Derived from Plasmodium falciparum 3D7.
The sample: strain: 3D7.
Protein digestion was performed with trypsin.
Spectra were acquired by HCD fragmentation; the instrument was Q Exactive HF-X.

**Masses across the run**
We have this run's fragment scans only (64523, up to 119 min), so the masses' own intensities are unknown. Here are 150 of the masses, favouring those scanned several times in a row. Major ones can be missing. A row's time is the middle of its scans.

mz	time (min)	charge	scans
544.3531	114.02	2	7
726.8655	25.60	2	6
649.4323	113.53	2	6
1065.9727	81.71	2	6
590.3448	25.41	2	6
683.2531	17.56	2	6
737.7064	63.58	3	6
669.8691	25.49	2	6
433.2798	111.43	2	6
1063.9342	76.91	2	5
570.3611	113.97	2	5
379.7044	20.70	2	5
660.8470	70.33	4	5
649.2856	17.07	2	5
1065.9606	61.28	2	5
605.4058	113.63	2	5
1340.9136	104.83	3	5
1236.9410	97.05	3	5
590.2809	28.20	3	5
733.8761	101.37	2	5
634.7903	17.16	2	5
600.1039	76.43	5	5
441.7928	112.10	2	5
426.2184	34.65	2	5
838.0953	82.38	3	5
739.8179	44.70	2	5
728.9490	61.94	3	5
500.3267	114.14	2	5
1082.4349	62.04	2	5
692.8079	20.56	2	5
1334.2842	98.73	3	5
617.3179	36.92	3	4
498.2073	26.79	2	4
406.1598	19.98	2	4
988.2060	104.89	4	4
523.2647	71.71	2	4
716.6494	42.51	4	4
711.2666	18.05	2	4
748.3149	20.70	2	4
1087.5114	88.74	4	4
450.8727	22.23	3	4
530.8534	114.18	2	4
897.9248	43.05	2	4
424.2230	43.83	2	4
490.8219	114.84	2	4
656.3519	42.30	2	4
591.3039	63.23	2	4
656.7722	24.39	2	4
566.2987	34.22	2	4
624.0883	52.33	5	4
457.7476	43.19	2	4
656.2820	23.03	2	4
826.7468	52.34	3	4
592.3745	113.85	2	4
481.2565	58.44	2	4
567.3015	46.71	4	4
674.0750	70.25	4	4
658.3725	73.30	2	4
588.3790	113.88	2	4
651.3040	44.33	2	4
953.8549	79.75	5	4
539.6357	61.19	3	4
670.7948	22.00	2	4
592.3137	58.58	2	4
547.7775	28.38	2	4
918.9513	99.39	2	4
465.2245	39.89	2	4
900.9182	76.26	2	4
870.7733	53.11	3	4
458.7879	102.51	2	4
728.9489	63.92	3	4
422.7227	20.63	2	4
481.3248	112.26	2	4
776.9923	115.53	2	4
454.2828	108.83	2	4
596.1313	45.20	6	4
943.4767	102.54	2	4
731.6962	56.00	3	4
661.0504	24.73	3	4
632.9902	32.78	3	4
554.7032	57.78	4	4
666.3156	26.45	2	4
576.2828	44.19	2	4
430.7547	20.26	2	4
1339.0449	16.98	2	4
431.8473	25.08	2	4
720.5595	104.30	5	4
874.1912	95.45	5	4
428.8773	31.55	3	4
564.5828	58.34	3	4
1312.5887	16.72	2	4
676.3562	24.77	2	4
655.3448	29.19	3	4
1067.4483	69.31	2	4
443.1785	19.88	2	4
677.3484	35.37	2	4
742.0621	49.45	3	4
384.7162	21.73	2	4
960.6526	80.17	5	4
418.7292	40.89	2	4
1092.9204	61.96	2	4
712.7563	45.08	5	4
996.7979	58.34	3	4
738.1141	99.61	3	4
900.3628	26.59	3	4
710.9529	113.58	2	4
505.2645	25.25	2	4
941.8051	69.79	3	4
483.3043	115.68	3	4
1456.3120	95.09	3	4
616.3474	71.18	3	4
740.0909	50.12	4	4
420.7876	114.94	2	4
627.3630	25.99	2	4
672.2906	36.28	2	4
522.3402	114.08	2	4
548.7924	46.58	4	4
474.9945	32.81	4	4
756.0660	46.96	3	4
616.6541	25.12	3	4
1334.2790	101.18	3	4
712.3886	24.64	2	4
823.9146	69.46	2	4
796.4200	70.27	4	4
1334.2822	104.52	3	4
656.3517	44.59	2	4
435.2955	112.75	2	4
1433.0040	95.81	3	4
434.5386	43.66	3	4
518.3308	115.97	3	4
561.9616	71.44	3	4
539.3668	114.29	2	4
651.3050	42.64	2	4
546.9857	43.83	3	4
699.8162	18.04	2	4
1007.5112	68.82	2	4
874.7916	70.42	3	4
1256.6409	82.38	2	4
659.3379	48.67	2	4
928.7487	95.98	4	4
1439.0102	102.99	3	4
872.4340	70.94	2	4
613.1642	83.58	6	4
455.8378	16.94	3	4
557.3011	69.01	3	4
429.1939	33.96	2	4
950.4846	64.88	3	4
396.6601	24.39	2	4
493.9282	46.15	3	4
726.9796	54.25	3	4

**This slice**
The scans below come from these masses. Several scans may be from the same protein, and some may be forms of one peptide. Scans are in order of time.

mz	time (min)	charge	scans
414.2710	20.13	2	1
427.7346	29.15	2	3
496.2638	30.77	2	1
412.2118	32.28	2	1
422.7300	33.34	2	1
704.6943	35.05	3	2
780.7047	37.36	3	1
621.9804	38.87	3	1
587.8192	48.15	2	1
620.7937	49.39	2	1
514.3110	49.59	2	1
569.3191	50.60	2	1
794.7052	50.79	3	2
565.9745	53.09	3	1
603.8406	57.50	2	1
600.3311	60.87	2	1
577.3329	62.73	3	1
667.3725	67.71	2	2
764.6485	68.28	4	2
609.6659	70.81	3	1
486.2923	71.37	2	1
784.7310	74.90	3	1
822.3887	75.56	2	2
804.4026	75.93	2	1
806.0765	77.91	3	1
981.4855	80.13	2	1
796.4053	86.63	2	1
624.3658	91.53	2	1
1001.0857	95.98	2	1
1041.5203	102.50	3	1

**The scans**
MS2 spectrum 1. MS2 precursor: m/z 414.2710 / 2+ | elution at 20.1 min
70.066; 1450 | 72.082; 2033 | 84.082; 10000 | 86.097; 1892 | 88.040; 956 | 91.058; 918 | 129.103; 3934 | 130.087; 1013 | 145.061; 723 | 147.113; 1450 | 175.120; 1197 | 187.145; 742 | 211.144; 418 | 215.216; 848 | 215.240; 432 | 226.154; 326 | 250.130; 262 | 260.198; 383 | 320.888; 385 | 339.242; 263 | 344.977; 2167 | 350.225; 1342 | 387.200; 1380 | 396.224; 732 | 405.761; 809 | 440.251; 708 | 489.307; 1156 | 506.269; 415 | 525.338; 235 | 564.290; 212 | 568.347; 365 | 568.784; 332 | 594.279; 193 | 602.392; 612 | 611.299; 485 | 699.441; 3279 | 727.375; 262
Interpretation: KPITQLK (confident)
From: Cytoadherence-linked asexual protein 3.1 (CLAG3.1, O77310) (or a close relative)
Fragment ions: y1 at 147.113, y2 at 260.198, y4 at 489.307, y5 at 602.392, y6 at 699.441, y6^2 at 350.225, b2 at 226.154, b3 at 339.242, b5 at 568.347, y1-18 at 129.103, y1-17 at 130.087, precursor-17^2 at 405.761, int. PITQ at 440.251, P immonium at 70.066, K-17 immonium at 84.082, L/I immonium at 86.097

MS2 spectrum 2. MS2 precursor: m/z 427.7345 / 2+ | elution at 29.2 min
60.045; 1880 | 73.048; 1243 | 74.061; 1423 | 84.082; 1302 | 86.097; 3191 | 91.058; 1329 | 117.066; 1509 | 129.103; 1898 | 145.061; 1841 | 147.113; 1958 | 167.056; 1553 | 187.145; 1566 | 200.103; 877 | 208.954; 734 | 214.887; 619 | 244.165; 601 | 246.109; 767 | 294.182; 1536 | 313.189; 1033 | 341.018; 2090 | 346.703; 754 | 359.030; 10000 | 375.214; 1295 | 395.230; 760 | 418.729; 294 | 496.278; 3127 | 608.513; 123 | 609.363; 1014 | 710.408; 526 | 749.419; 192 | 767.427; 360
Interpretation: SGTITTFK (confident)
From: Elongation factor 2 (PF3D7_1451100, Q8IKW5)
Fragment ions: y1 at 147.113, y2 at 294.182, y3 at 395.230, y4 at 496.278, y5 at 609.363, y6 at 710.408, y7 at 767.427, b2 at 145.061, b3 at 246.109, y1-18 at 129.103, y6-18^2 at 346.703, y7-18 at 749.419, y7-18^2 at 375.214, a1 at 60.045, a2 at 117.066, precursor-18^2 at 418.729, T immonium at 74.061, K-17 immonium at 84.082, L/I immonium at 86.097

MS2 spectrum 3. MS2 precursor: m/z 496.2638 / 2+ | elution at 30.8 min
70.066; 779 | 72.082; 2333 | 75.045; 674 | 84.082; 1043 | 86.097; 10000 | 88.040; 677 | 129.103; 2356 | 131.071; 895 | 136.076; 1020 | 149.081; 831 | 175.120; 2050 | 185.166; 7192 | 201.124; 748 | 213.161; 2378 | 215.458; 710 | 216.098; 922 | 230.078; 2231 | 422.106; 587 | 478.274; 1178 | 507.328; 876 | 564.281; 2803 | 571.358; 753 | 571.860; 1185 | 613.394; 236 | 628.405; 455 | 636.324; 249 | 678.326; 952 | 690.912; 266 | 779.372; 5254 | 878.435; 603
Interpretation: IVTNPYER (confident)
From: Polyadenylate-binding protein 2, putative (PF3D7_0923900, Q8I2R8)
Fragment ions: y1 at 175.120, y4 at 564.281, y5 at 678.326, y6 at 779.372, y7 at 878.435, b2 at 213.161, a2 at 185.166, int. VT at 201.124, int. TN at 216.098, P immonium at 70.066, V immonium at 72.082, L/I immonium at 86.097, Y immonium at 136.076

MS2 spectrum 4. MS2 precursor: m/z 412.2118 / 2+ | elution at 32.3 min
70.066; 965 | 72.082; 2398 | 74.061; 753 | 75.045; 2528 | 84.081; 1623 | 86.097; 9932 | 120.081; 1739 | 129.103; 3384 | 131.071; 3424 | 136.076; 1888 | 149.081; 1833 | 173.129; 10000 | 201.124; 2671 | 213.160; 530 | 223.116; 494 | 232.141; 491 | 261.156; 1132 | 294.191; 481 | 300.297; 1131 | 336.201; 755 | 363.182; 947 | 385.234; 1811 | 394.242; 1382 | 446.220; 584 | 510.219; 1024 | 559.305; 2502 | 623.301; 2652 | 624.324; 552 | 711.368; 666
Interpretation: TVLM[+15.9949]MGR (probable)
From: Elongation factor 2 (PF3D7_1451100, Q8IKW5)
Fragment ions: y2 at 232.141, y3 at 363.182, y4 at 510.219, y5 at 623.301, b2 at 201.124, y4-64 at 446.220, y5-64 at 559.305, a1 at 74.061, a2 at 173.129, int. VL at 213.160, V immonium at 72.082, L/I immonium at 86.097

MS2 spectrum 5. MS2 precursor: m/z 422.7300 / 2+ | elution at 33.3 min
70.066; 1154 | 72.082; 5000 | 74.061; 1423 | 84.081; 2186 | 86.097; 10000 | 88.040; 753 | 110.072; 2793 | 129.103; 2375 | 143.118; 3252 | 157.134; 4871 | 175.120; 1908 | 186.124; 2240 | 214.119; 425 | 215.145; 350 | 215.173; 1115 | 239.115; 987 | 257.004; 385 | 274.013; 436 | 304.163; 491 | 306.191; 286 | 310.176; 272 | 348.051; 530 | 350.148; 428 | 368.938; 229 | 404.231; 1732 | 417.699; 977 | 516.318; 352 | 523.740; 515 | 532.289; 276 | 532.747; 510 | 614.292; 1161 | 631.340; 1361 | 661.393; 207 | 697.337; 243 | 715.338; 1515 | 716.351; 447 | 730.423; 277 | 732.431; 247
Interpretation: NVDVLER (confident)
From: FACT complex subunit (PF3D7_0517400, Q8I3T4)
Fragment ions: y1 at 175.120, y2 at 304.163, y4 at 516.318, y5 at 631.340, y6 at 730.423, b2 at 214.119, a2 at 186.124, V immonium at 72.082, L/I immonium at 86.097, D immonium at 88.040

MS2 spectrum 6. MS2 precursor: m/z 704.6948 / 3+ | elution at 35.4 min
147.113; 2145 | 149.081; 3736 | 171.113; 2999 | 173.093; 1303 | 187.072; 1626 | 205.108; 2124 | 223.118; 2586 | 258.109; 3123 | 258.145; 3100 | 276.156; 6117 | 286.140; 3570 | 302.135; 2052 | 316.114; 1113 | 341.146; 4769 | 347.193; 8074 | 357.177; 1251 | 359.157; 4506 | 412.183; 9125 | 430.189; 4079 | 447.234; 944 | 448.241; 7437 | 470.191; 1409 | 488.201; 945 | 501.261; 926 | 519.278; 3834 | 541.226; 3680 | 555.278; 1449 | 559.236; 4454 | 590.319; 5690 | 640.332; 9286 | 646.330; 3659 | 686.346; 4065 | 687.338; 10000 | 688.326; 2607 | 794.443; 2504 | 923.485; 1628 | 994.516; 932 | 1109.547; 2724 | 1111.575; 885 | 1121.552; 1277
Interpretation: LYKFLEN[+0.9840]EDKVDLEIDK (unlikely)
From: Acyl-CoA synthetase (PF3D7_1238800, Q8I535), if the peptide is right
Fragment ions: y1 at 147.113, b6 at 794.443

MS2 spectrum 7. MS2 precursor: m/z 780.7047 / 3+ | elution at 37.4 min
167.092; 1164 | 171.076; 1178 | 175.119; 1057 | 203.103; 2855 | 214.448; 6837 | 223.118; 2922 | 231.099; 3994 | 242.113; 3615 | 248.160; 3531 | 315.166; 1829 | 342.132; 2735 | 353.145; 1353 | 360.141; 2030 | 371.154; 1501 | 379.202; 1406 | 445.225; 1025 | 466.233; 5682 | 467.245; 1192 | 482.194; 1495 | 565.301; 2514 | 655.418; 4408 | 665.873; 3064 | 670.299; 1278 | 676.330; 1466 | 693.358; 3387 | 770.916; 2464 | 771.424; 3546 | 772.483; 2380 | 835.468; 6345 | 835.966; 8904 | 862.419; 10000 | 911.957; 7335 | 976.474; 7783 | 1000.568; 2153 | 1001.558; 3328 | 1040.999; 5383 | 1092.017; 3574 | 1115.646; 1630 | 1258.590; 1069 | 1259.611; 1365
Interpretation: ASTEEVSQERSENSIQVSMTK (probable)
From: Endonuclease ALBA3 (ALBA3, Q8IJX8)
Fragment ions: y2 at 248.160, y3 at 379.202, y4 at 466.233, y5 at 565.301, y6 at 693.358, y15^2 at 862.419, y16^2 at 911.957, y17^2 at 976.474, y18^2 at 1040.999, y6-17 at 676.330, b3-18 at 242.113, b4-18 at 371.154, int. TE-28 at 203.103, int. TE at 231.099, int. VSQ at 315.166, int. TEE-18 at 342.132, int. TEE at 360.141

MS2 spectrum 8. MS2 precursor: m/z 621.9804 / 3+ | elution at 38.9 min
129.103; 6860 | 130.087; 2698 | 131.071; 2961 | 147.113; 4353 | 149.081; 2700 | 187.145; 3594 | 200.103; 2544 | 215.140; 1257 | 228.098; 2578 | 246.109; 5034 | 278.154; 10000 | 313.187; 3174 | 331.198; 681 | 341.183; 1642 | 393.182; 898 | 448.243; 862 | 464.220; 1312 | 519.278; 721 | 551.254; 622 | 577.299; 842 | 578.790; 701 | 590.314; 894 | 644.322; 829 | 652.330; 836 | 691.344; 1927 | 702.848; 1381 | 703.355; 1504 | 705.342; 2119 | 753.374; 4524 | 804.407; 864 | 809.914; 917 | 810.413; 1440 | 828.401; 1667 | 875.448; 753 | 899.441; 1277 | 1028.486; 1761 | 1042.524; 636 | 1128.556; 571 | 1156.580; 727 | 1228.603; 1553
Interpretation: SGTITTFKEAHNIADMK (confident)
From: Elongation factor 2 (PF3D7_1451100, Q8IKW5)
Fragment ions: y1 at 147.113, y2 at 278.154, y3 at 393.182, y4 at 464.220, y5 at 577.299, y6 at 691.344, y7 at 828.401, y8 at 899.441, y9 at 1028.486, y10 at 1156.580, y10^2 at 578.790, y11^2 at 652.330, y12^2 at 702.848, y13^2 at 753.374, y14^2 at 809.914, b3 at 246.109, b12^2 at 644.322, y1-18 at 129.103, y1-17 at 130.087, b3-18 at 228.098, b4-18 at 341.183, int. TI-28 at 187.145, int. TI at 215.140, y12^2 M+1 at 703.355, y14^2 M+1 at 810.413

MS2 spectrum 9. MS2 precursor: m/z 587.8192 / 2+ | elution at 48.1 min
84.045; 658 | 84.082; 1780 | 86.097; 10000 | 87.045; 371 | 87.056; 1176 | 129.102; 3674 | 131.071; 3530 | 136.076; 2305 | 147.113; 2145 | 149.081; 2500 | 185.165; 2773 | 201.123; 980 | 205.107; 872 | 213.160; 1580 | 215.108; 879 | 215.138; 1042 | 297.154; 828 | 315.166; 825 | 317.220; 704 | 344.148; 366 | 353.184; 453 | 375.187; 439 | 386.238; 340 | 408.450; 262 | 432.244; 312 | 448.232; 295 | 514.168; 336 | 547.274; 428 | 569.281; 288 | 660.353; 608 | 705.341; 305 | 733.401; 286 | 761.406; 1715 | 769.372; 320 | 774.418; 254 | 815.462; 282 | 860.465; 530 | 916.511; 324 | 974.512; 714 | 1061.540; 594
Interpretation: ISNVTIDDIGK (confident)
From: Pre-mRNA-splicing factor CWC22, putative (PF3D7_1238300, Q8I540)
Fragment ions: y1 at 147.113, y3 at 317.220, y4 at 432.244, y5 at 547.274, y6 at 660.353, y7 at 761.406, y8 at 860.465, y9 at 974.512, y10 at 1061.540, b2 at 201.123, b3 at 315.166, y1-18 at 129.102, b3-18 at 297.154, int. TI at 215.138, int. IDD at 344.148, K-17 immonium at 84.082, L/I immonium at 86.097, N immonium at 87.056

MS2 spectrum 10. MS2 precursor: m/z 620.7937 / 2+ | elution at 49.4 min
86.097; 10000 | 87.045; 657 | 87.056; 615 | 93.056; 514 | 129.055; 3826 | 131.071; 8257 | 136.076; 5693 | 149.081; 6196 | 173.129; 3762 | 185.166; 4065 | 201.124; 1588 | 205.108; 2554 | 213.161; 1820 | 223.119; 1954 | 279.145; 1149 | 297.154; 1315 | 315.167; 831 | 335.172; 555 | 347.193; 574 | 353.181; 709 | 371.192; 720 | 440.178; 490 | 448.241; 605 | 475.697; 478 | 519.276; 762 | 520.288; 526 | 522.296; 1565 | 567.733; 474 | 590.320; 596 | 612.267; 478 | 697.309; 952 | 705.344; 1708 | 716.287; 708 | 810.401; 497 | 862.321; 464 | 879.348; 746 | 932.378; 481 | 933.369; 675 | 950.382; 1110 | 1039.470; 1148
Interpretation: SINDINNYMR with an M+1 precursor (possible)
From: histone deacetylase (PF3D7_1008000, Q8IJW3), if the peptide is right
Fragment ions: y5 at 697.309, y6 at 810.401, y8 at 1039.470, b2 at 201.124, b3 at 315.167, b3-18 at 297.154, a2 at 173.129, L/I immonium at 86.097, N immonium at 87.056, Y immonium at 136.076

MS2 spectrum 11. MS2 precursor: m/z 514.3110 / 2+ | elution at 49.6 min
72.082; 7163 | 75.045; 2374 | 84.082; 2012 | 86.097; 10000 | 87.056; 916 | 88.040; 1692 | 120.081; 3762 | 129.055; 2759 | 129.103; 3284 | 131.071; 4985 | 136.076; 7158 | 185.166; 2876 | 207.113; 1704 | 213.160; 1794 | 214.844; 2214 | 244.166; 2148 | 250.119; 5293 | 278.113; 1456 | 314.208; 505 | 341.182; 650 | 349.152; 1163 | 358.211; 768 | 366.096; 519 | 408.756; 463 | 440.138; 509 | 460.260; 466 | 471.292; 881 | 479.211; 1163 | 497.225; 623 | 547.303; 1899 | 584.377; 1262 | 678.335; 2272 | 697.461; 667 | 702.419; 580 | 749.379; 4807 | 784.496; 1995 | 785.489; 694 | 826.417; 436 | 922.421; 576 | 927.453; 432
Interpretation: GSVSLILNPK (confident)
From: Transcriptional coactivator ADA2 (PF3D7_1014600, Q8IJP9)
Fragment ions: y2 at 244.166, y3 at 358.211, y4 at 471.292, y5 at 584.377, y6 at 697.461, y7 at 784.496, y1-18 at 129.103, y3-17 at 341.182, int. SLI at 314.208, V immonium at 72.082, K-17 immonium at 84.082, L/I immonium at 86.097, N immonium at 87.056

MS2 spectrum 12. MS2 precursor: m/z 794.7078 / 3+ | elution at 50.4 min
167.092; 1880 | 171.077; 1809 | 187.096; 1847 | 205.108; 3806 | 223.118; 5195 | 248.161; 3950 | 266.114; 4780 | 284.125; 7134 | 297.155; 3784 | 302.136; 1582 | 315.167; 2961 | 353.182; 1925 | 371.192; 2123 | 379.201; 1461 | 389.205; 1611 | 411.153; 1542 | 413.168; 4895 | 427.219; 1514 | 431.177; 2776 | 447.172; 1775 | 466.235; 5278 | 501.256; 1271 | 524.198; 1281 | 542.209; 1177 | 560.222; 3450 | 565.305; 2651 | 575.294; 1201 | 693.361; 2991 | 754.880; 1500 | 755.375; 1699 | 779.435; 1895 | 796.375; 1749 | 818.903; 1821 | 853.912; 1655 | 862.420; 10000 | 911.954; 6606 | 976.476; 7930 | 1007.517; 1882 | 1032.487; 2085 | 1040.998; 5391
Against scan 7, the neutral mass is about 42.01 Da heavier. Shared peaks include scan 7's y3, y4, y5, y6, y15^2, y16^2, y17^2 and y18^2.
Interpretation: [+42.0106]-ASTEEVSQERSENSIQVSMTK (confident)
From: Endonuclease ALBA3 (ALBA3, Q8IJX8)
Fragment ions: y2 at 248.161, y3 at 379.201, y4 at 466.235, y5 at 565.305, y6 at 693.361, y9 at 1007.517, y13^2 at 754.880, y14^2 at 818.903, y15^2 at 862.420, y16^2 at 911.954, y17^2 at 976.476, y18^2 at 1040.998, b3 at 302.136, b4 at 431.177, b5 at 560.222, y15-17^2 at 853.912, y18-17^2 at 1032.487, b3-18 at 284.125, b4-18 at 413.168, b5-18 at 542.209, int. VSQ-18 at 297.155, int. VSQ at 315.167, int. STEE at 447.172, y13^2 M+1 at 755.375

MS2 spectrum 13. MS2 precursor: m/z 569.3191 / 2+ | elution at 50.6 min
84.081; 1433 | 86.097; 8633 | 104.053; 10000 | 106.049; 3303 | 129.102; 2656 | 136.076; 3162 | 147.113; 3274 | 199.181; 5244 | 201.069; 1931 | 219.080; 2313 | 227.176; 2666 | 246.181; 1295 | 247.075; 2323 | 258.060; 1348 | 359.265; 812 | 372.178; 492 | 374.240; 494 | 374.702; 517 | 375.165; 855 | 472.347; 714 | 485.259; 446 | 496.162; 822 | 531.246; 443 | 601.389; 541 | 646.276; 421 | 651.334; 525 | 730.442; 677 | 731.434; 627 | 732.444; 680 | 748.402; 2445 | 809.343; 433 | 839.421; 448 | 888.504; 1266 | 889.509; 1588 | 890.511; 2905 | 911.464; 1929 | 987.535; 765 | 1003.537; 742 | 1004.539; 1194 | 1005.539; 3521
Interpretation: IIYPNYLNK (confident)
From: Signal recognition particle subunit SRP19 (PF3D7_1216300, Q8I5P4)
Fragment ions: y1 at 147.113, y3 at 374.240, y6 at 748.402, y6^2 at 374.702, y7 at 911.464, b2 at 227.176, y1-18 at 129.102, a2 at 199.181, int. YPN at 375.165, K-17 immonium at 84.081, L/I immonium at 86.097, Y immonium at 136.076

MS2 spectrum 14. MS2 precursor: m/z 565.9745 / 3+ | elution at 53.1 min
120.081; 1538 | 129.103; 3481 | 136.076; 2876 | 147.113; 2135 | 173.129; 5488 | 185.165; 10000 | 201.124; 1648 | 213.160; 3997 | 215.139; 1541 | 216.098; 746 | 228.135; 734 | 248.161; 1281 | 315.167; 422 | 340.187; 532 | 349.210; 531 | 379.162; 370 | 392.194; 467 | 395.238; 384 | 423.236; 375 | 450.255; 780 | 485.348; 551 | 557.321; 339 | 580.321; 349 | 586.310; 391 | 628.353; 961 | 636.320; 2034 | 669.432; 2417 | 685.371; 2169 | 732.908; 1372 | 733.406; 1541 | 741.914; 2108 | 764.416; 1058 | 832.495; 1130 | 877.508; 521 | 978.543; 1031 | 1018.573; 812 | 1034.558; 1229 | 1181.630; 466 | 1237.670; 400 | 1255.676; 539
Interpretation: TVVTNYWYPSPIKK (confident)
From: Cytoadherence-linked asexual protein 3.1 (CLAG3.1, O77310)
Fragment ions: y1 at 147.113, y4 at 485.348, y6 at 669.432, y7 at 832.495, y8 at 1018.573, y9 at 1181.630, b2 at 201.124, y1-18 at 129.103, a2 at 173.129, int. VTN at 315.167, int. TNY at 379.162, Y immonium at 136.076

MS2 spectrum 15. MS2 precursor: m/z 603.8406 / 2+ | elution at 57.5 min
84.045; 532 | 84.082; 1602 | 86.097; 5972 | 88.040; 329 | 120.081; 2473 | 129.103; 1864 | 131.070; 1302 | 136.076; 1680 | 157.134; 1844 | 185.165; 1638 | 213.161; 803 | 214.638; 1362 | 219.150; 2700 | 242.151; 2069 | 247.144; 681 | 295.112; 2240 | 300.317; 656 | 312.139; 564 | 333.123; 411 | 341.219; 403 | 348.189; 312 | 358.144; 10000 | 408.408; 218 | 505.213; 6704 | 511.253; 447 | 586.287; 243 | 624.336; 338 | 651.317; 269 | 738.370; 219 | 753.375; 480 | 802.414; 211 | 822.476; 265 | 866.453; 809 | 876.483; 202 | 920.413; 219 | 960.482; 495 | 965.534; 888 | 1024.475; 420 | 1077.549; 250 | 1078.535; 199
Interpretation: LQVLEIYNSK (confident)
From: Transcriptional coactivator ADA2 (PF3D7_1014600, Q8IJP9)
Fragment ions: y3 at 348.189, y4 at 511.253, y5 at 624.336, y6 at 753.375, y8 at 965.534, b2 at 242.151, b3 at 341.219, y1-18 at 129.103, E-18 immonium at 84.045, K-17 immonium at 84.082, L/I immonium at 86.097, Y immonium at 136.076

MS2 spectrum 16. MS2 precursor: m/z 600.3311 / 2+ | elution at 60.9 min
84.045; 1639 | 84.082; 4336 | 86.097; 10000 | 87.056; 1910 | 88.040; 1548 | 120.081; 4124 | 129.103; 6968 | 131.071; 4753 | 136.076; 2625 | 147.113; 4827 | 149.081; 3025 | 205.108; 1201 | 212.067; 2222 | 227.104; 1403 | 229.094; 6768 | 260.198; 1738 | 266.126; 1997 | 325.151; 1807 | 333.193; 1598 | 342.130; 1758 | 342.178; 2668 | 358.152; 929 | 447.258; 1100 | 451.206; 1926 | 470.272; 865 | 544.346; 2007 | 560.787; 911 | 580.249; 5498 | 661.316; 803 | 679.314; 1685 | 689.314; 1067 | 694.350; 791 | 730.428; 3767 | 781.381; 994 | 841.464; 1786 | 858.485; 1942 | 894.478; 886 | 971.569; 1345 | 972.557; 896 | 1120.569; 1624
Interpretation: NNLQWGNILK (confident)
From: FACT complex subunit (PF3D7_0517400, Q8I3T4)
Fragment ions: y1 at 147.113, y2 at 260.198, y5 at 544.346, y6 at 730.428, y7 at 858.485, y8 at 971.569, b2 at 229.094, b3 at 342.178, y1-18 at 129.103, y7-17 at 841.464, b2-17 at 212.067, b3-17 at 325.151, a1 at 87.056, int. WGN at 358.152, Q-17 immonium at 84.045, K-17 immonium at 84.082, L/I immonium at 86.097
Likely also present: HQGQEVPEDSFLVWK [z=3] - b2 at 266.126, y2 at 333.193, b4 at 451.206, b5 at 580.249, b6 at 679.314, y7 at 894.478, y9 at 1120.569

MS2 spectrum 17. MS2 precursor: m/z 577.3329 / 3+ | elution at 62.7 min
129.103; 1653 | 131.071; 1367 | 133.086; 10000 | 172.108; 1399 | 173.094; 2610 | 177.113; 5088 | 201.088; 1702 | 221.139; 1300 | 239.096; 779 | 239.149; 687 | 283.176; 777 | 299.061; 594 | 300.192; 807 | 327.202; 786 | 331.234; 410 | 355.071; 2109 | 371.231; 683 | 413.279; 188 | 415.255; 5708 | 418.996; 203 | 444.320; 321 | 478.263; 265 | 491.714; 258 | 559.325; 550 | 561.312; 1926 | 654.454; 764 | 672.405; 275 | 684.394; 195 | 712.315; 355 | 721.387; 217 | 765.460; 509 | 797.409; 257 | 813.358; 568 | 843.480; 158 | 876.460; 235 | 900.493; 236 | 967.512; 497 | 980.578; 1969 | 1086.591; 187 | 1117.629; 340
Interpretation: AESVIIHPNDPILALK (probable)
From: Clathrin heavy chain (PF3D7_1219100, Q8I5L6)
Fragment ions: y3 at 331.234, y4 at 444.320, y6 at 654.454, y9 at 980.578, y10 at 1117.629, y10^2 at 559.325, y12^2 at 672.405, y14^2 at 765.460, b2 at 201.088, y1-18 at 129.103, a2 at 173.094

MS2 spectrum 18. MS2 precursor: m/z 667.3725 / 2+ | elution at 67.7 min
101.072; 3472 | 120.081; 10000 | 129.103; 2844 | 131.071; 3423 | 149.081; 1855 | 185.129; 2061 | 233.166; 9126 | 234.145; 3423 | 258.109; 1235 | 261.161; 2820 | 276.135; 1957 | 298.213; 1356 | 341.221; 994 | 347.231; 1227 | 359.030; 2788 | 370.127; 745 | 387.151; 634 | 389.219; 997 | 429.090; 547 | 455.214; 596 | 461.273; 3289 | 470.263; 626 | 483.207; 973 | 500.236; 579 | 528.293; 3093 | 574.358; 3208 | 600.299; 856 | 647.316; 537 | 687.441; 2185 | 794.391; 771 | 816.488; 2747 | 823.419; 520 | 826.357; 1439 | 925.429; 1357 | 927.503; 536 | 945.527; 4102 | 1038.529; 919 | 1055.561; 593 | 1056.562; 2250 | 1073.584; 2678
Interpretation: LFQEEILNISK (confident)
From: Acyl-CoA synthetase (PF3D7_1238800, Q8I535)
Fragment ions: y2 at 234.145, y3 at 347.231, y4 at 461.273, y5 at 574.358, y6 at 687.441, y7 at 816.488, y8 at 945.527, y9 at 1073.584, b2 at 261.161, b3 at 389.219, y1-18 at 129.103, y9-17 at 1056.562, y9-18^2 at 528.293, a2 at 233.166, int. QE at 258.109, int. FQ at 276.135, int. ILN at 341.221, int. QEE at 387.151, int. EILN at 470.263, int. QEEI at 500.236, Q immonium at 101.072, F immonium at 120.081

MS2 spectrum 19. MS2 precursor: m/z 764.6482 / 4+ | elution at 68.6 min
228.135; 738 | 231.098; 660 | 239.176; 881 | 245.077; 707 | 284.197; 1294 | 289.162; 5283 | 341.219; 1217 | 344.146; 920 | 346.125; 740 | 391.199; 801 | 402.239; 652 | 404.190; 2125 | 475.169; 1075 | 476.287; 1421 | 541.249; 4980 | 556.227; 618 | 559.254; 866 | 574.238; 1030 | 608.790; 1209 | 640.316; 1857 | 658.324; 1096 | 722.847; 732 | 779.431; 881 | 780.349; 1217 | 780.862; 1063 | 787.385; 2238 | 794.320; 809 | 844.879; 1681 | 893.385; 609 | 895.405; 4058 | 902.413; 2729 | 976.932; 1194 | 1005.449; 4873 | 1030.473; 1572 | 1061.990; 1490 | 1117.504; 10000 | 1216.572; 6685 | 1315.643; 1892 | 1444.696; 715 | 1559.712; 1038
Interpretation: no confident match
Some peaks fit a peptide that may have been co-isolated: GILGYTEDEVVSQDFVHDNR [z=3] - b3 at 284.197, y2 at 289.162, b4 at 341.219, y3 at 404.190, y4 at 541.249, y5 at 640.316, y6 at 787.385, y7 at 902.413, y8 at 1030.473, y9 at 1117.504, y10 at 1216.572, y11 at 1315.643, y13 at 1559.712

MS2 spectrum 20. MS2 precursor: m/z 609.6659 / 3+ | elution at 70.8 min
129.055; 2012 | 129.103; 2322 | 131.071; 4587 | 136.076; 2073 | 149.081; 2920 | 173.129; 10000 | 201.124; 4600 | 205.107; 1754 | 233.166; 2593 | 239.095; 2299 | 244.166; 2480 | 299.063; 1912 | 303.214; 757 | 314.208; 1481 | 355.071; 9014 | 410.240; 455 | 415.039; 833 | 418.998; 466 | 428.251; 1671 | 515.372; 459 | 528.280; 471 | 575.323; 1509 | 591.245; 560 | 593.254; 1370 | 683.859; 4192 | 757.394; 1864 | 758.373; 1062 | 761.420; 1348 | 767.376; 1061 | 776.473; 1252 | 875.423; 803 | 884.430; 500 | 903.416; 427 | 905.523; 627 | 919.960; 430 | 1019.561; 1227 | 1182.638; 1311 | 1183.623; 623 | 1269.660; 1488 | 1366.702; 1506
Interpretation: SIIFPSYNEFNLVRK (confident)
From: tyrosine--tRNA ligase (PF3D7_0807900, Q8IAR7)
Fragment ions: y2 at 303.214, y4 at 515.372, y6 at 776.473, y7 at 905.523, y8 at 1019.561, y9 at 1182.638, y10 at 1269.660, y11 at 1366.702, y11^2 at 683.859, y12^2 at 757.394, b2 at 201.124, b3 at 314.208, y1-18 at 129.103, a2 at 173.129, int. PSYNE at 591.245, Y immonium at 136.076

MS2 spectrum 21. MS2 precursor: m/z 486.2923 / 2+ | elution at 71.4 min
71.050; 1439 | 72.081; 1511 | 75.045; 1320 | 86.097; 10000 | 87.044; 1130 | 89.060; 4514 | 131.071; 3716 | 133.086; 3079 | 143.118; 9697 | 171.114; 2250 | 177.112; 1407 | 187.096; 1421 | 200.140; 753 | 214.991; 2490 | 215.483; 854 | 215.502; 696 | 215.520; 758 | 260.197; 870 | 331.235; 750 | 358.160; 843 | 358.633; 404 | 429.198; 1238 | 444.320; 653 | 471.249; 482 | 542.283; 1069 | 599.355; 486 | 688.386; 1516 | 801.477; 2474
Interpretation: GILDEIAIK (confident)
From: Transcription initiation factor IIF subunit beta, putative (PF3D7_1144600, Q8IHS1)
Fragment ions: y2 at 260.197, y3 at 331.235, y4 at 444.320, y6 at 688.386, y7 at 801.477, b2 at 171.114, a2 at 143.118, int. LDE at 358.160, int. DEIA at 429.198, int. ILDE at 471.249, L/I immonium at 86.097

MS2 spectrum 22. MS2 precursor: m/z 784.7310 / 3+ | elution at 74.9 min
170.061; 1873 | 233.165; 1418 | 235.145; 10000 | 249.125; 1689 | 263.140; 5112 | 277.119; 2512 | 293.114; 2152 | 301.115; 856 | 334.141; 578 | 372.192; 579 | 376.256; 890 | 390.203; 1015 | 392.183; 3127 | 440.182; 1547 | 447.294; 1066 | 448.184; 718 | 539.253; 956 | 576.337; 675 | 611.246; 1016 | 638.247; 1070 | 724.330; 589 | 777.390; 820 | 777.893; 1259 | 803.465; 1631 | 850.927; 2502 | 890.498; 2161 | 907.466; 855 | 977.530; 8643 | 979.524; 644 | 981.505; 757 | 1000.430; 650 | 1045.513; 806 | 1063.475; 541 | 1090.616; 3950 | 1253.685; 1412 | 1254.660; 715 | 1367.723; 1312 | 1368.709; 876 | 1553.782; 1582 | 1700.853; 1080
Interpretation: VYEFIFGENYISSGGLEATKK (confident)
From: Phosphoethanolamine N-methyltransferase (PMT, Q8IDQ9)
Fragment ions: y3 at 376.256, y4 at 447.294, y5 at 576.337, y8 at 803.465, y9 at 890.498, y10 at 977.530, y11 at 1090.616, y12 at 1253.685, y13 at 1367.723, y15 at 1553.782, y15^2 at 777.390, y16 at 1700.853, y16^2 at 850.927, y17^2 at 907.466, b2 at 263.140, b3 at 392.183, b4 at 539.253, a2 at 235.145, int. EF-28 at 249.125, int. EF at 277.119, int. YE at 293.114, int. GEN at 301.115, int. FGE at 334.141, int. EFI-18 at 372.192, int. EFI at 390.203, int. YEF at 440.182, int. FGEN at 448.184, y15^2 M+1 at 777.893

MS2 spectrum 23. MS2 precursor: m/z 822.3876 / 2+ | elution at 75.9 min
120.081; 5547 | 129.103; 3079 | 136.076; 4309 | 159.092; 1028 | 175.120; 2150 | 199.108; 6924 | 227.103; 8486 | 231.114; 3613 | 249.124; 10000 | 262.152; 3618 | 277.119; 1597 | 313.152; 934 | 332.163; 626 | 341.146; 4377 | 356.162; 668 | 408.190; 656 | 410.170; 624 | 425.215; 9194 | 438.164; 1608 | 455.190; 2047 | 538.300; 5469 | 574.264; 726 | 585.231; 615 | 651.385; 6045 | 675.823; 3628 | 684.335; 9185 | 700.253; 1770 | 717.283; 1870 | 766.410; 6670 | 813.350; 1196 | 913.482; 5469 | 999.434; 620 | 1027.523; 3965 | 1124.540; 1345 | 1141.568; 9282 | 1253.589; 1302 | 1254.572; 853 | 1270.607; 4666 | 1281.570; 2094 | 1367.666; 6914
Interpretation: EFPENNFDLIYSR (confident)
From: Phosphoethanolamine N-methyltransferase (PMT, Q8IDQ9)
Fragment ions: y1 at 175.120, y2 at 262.152, y3 at 425.215, y4 at 538.300, y5 at 651.385, y6 at 766.410, y7 at 913.482, y8 at 1027.523, y9 at 1141.568, y10 at 1270.607, y11 at 1367.666, y11^2 at 684.335, b2 at 277.119, y3-17 at 408.190, y9-17 at 1124.540, y10-17 at 1253.589, y11-17^2 at 675.823, b3-18 at 356.162, a2 at 249.124, int. PE-28 at 199.108, int. PE at 227.103, int. PEN at 341.146, int. PENN at 455.190, int. PENNFD at 717.283, F immonium at 120.081, Y immonium at 136.076

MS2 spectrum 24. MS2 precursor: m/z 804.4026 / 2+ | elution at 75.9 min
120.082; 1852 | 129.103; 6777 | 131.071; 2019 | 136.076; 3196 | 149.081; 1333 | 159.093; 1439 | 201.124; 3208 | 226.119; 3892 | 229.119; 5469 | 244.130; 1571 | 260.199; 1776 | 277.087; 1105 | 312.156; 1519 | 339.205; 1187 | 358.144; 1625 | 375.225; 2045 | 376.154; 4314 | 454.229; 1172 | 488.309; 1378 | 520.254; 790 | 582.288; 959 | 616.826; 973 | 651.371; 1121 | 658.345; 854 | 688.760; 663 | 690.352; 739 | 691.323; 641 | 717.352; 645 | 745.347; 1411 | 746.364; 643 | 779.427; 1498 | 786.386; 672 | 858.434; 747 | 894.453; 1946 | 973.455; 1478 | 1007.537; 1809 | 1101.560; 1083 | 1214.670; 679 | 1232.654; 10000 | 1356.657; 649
Interpretation: VEM[+15.9949]PQLDQYLDKL (confident)
From: Elongation factor 2 (PF3D7_1451100, Q8IKW5)
Fragment ions: y2 at 260.199, y3 at 375.225, y4 at 488.309, y5 at 651.371, y6 at 779.427, y7 at 894.453, y8 at 1007.537, y10 at 1232.654, y10^2 at 616.826, y11^2 at 690.352, b2 at 229.119, b3 at 376.154, y11-64^2 at 658.345, y12-17^2 at 746.364, b3-64 at 312.156, b3-18 at 358.144, a2 at 201.124, int. PQ at 226.119, int. DK at 244.130, int. EM[+15.9949] at 277.087, int. PQL at 339.205, int. PQLD at 454.229, int. PQLDQ at 582.288, int. PQLDQY at 745.347, Y immonium at 136.076

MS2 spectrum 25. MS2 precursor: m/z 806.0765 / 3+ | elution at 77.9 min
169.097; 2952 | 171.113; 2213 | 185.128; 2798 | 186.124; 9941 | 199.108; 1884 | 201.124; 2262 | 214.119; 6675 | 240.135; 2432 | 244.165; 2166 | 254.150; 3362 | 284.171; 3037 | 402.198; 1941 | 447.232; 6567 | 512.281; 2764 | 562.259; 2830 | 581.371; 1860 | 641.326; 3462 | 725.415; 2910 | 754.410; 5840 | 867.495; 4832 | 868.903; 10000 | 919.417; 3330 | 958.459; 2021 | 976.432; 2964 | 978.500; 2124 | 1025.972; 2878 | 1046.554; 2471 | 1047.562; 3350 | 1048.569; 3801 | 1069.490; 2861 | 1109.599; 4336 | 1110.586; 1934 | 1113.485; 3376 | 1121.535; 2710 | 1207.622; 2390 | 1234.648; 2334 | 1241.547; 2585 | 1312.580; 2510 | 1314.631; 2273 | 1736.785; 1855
Interpretation: NVVSKDLSDYWNQLLEVEHK (probable)
From: Phosphoethanolamine N-methyltransferase (PMT, Q8IDQ9)
Fragment ions: y2 at 284.171, y4 at 512.281, y5 at 641.326, y6 at 754.410, y7 at 867.495, y9 at 1109.599, b2 at 214.119, a2 at 186.124

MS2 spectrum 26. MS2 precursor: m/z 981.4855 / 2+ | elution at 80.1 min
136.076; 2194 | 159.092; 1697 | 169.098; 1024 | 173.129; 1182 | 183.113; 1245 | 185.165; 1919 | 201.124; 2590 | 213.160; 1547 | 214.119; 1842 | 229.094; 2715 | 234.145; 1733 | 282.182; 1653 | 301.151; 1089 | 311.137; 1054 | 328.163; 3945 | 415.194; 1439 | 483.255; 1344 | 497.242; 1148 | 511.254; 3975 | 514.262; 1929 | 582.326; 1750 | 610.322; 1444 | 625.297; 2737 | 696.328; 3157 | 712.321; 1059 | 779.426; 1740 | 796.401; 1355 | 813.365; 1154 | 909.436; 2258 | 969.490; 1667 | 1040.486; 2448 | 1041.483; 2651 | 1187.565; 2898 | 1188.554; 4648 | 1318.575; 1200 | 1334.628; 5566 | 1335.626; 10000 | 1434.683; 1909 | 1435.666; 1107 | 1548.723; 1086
Interpretation: ISVNNVFFMNVANNYSK with an M+1 precursor (confident)
From: Cytoadherence-linked asexual protein 3.1 (CLAG3.1, O77310) (or a close relative)
Fragment ions: y2 at 234.145, y4 at 511.254, y5 at 625.297, y6 at 696.328, y8 at 909.436, y9 at 1040.486, y10 at 1187.565, y11 at 1334.628, b2 at 201.124, b2-18 at 183.113, b3-18 at 282.182, b6-17 at 610.322, a2 at 173.129, int. SVN at 301.151, int. VNN at 328.163, int. SVNN at 415.194, Y immonium at 136.076, y9 M+1 at 1041.483, y11 M+1 at 1335.626

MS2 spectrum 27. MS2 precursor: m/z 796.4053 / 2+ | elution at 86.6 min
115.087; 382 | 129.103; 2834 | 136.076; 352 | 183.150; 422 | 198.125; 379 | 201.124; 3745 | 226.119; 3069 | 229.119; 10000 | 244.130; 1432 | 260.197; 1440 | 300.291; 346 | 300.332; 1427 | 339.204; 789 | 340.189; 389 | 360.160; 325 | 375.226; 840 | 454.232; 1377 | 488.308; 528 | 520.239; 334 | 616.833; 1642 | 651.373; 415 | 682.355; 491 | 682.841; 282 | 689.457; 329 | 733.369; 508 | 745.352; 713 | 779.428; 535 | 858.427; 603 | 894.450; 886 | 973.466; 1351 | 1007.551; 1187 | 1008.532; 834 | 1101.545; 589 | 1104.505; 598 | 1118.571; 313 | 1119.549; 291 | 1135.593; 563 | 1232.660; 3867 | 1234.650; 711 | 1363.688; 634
Compared with scan 24, the neutral mass is about 15.99 Da lighter. Recurring here: scan 24's y3, y4, y5, y6, y7, y8, y10 and y10^2. Moved by the same mass, divided by the ion's charge: scan 24's b3 to 360.160, y11^2 to 682.355.
Interpretation: VEMPQLDQYLDKL (confident)
From: Elongation factor 2 (PF3D7_1451100, Q8IKW5)
Fragment ions: y2 at 260.197, y3 at 375.226, y4 at 488.308, y5 at 651.373, y6 at 779.428, y7 at 894.450, y8 at 1007.551, y9 at 1135.593, y10 at 1232.660, y10^2 at 616.833, y11 at 1363.688, y11^2 at 682.355, b2 at 229.119, b3 at 360.160, b9 at 1104.505, y9-17 at 1118.571, a2 at 201.124, int. PQ-28 at 198.125, int. PQ at 226.119, int. DK at 244.130, int. PQL at 339.204, int. PQLD at 454.232, int. LDQY at 520.239, int. PQLDQY at 745.352, Y immonium at 136.076

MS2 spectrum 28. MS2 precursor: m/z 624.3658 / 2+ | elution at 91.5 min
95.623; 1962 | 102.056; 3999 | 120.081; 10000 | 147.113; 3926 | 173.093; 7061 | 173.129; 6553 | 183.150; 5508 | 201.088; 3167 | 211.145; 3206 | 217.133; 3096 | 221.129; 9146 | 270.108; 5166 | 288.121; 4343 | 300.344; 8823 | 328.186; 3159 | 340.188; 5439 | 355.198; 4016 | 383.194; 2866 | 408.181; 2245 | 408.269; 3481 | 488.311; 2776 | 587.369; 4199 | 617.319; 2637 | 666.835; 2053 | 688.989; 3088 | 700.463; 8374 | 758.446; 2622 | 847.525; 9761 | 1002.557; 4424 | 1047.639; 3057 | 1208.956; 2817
Interpretation: EASLFLVDLIK (confident)
From: RuvB-like helicase (PF3D7_1106000, Q8IIU3)
Fragment ions: y1 at 147.113, y4 at 488.311, y5 at 587.369, y6 at 700.463, y7 at 847.525, y9 at 1047.639, b2 at 201.088, b3 at 288.121, b3-18 at 270.108, b4-18 at 383.194, a1 at 102.056, a2 at 173.093, int. LVD at 328.186, F immonium at 120.081

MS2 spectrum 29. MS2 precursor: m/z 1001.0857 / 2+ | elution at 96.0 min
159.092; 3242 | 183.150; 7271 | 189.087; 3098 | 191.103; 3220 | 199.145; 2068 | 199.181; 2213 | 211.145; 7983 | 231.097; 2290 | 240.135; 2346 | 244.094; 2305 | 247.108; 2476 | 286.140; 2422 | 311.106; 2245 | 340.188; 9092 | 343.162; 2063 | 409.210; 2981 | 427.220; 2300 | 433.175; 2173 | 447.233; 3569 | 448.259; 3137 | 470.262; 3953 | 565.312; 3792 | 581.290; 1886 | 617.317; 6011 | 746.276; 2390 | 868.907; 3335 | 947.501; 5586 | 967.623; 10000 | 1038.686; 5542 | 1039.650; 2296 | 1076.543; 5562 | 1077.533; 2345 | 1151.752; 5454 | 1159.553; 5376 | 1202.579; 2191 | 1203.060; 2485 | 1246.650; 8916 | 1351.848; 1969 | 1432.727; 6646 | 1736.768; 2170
Interpretation: VVSYNSSLLAPIAVDVILK (possible)
From: T-complex protein 1 subunit delta (PF3D7_1357800, C0H5I7), if the peptide is right
Fragment ions: y9 at 967.623, y11 at 1151.752, y13 at 1351.848, b2 at 199.145

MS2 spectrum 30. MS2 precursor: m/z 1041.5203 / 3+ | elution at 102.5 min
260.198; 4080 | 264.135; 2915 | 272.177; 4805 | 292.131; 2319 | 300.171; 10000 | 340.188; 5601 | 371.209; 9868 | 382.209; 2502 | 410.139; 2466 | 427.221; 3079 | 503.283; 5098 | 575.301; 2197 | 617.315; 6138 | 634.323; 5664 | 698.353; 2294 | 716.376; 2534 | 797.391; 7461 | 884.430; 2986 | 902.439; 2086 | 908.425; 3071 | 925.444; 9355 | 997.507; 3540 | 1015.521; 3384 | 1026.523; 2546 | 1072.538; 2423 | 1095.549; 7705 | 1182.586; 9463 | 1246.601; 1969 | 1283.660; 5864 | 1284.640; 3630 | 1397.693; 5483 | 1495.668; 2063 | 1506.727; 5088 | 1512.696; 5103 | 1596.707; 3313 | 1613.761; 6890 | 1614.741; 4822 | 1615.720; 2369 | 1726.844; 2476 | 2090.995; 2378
Interpretation: IWAFGPETIGPNLLTDNTSGIQYMNEIK (confident)
From: Elongation factor 2 (PF3D7_1451100, Q8IKW5)
Fragment ions: y2 at 260.198, y4 at 503.283, y5 at 634.323, y6 at 797.391, y7 at 925.444, y9 at 1095.549, y10 at 1182.586, y12 at 1397.693, y13 at 1512.696, y14 at 1613.761, y15 at 1726.844, b2 at 300.171, b3 at 371.209, b5 at 575.301, b8 at 902.439, b9 at 1015.521, b10 at 1072.538, b12 at 1283.660, y7-17 at 908.425, y13-17 at 1495.668, y14-17 at 1596.707, y19-17 at 2090.995, b8-18 at 884.430, b9-18 at 997.507, a2 at 272.177, int. QY-28 at 264.135, int. QY at 292.131, int. IGPN at 382.209

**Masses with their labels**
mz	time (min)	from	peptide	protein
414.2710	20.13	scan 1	KPITQLK	CLAG3.1 (or a close relative)
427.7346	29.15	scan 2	SGTITTFK	Elongation factor 2 (Q8IKW5)
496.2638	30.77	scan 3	IVTNPYER	Polyadenylate-binding protein 2, putative (Q8I2R8)
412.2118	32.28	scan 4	TVLM[+15.9949]MGR	Elongation factor 2 (Q8IKW5)
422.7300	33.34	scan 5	NVDVLER	FACT complex subunit (Q8I3T4)
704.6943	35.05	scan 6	LYKFLEN[+0.9840]EDKVDLEIDK (only a guess)	Acyl-CoA synthetase (Q8I535), if the peptide is right
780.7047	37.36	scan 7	ASTEEVSQERSENSIQVSMTK	ALBA3
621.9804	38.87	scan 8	SGTITTFKEAHNIADMK	Elongation factor 2 (Q8IKW5)
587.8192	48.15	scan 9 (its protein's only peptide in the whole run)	ISNVTIDDIGK	Pre-mRNA-splicing factor CWC22, putative (Q8I540) (rests on one peptide)
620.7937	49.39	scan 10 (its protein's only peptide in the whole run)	SINDINNYMR with an M+1 precursor (only a guess)	histone deacetylase (Q8IJW3), if the peptide is right (rests on one peptide)
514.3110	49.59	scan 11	GSVSLILNPK	Transcriptional coactivator ADA2 (Q8IJP9)
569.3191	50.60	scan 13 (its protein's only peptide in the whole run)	IIYPNYLNK	Signal recognition particle subunit SRP19 (Q8I5P4) (rests on one peptide)
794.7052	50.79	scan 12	[+42.0106]-ASTEEVSQERSENSIQVSMTK	ALBA3
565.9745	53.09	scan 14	TVVTNYWYPSPIKK	CLAG3.1
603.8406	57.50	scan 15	LQVLEIYNSK	Transcriptional coactivator ADA2 (Q8IJP9)
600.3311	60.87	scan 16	NNLQWGNILK	FACT complex subunit (Q8I3T4)
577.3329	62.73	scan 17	AESVIIHPNDPILALK	Clathrin heavy chain (Q8I5L6)
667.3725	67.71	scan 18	LFQEEILNISK	Acyl-CoA synthetase (Q8I535)
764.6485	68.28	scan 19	unknown	-
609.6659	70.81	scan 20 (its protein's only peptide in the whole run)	SIIFPSYNEFNLVRK	tyrosine--tRNA ligase (Q8IAR7) (rests on one peptide)
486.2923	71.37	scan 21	GILDEIAIK	Transcription initiation factor IIF subunit beta, putative (Q8IHS1)
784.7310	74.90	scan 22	VYEFIFGENYISSGGLEATKK	PMT
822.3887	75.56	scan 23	EFPENNFDLIYSR	PMT
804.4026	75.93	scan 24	VEM[+15.9949]PQLDQYLDKL	Elongation factor 2 (Q8IKW5)
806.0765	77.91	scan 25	NVVSKDLSDYWNQLLEVEHK	PMT
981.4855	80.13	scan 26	ISVNNVFFMNVANNYSK with an M+1 precursor	CLAG3.1 (or a close relative)
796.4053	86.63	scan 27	VEMPQLDQYLDKL	Elongation factor 2 (Q8IKW5)
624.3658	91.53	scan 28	EASLFLVDLIK	RuvB-like helicase (Q8IIU3)
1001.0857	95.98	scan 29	VVSYNSSLLAPIAVDVILK (uncertain)	T-complex protein 1 subunit delta (C0H5I7), if the peptide is right
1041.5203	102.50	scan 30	IWAFGPETIGPNLLTDNTSGIQYMNEIK	Elongation factor 2 (Q8IKW5)

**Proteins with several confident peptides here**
- Scans 1, 14 and 26: 3 peptides of Cytoadherence-linked asexual protein 3.1 (CLAG3.1, O77310). These scans cover residues 639-652, 924-940 and 1027-1033 of its 1417 residues. 2 of the peptides could also come from a close relative.
- Scans 2, 4, 8, 24, 27 and 30: 5 peptides of Elongation factor 2 (PF3D7_1451100, Q8IKW5). These scans cover residues 424-430, 456-472, 623-650 and 820-832 of its 832 residues.
- Scans 5 and 16: 2 peptides of FACT complex subunit (PF3D7_0517400, Q8I3T4). These scans cover residues 98-104 and 1014-1023 of its 1141 residues.
- Scans 11 and 15: 2 peptides of Transcriptional coactivator ADA2 (PF3D7_1014600, Q8IJP9). These scans cover residues 1731-1740 and 2564-2573 of its 2578 residues.
- Scans 22, 23 and 25: 3 peptides of Phosphoethanolamine N-methyltransferase (PMT, Q8IDQ9). These scans cover residues 26-46, 115-127 and 200-219 of its 266 residues.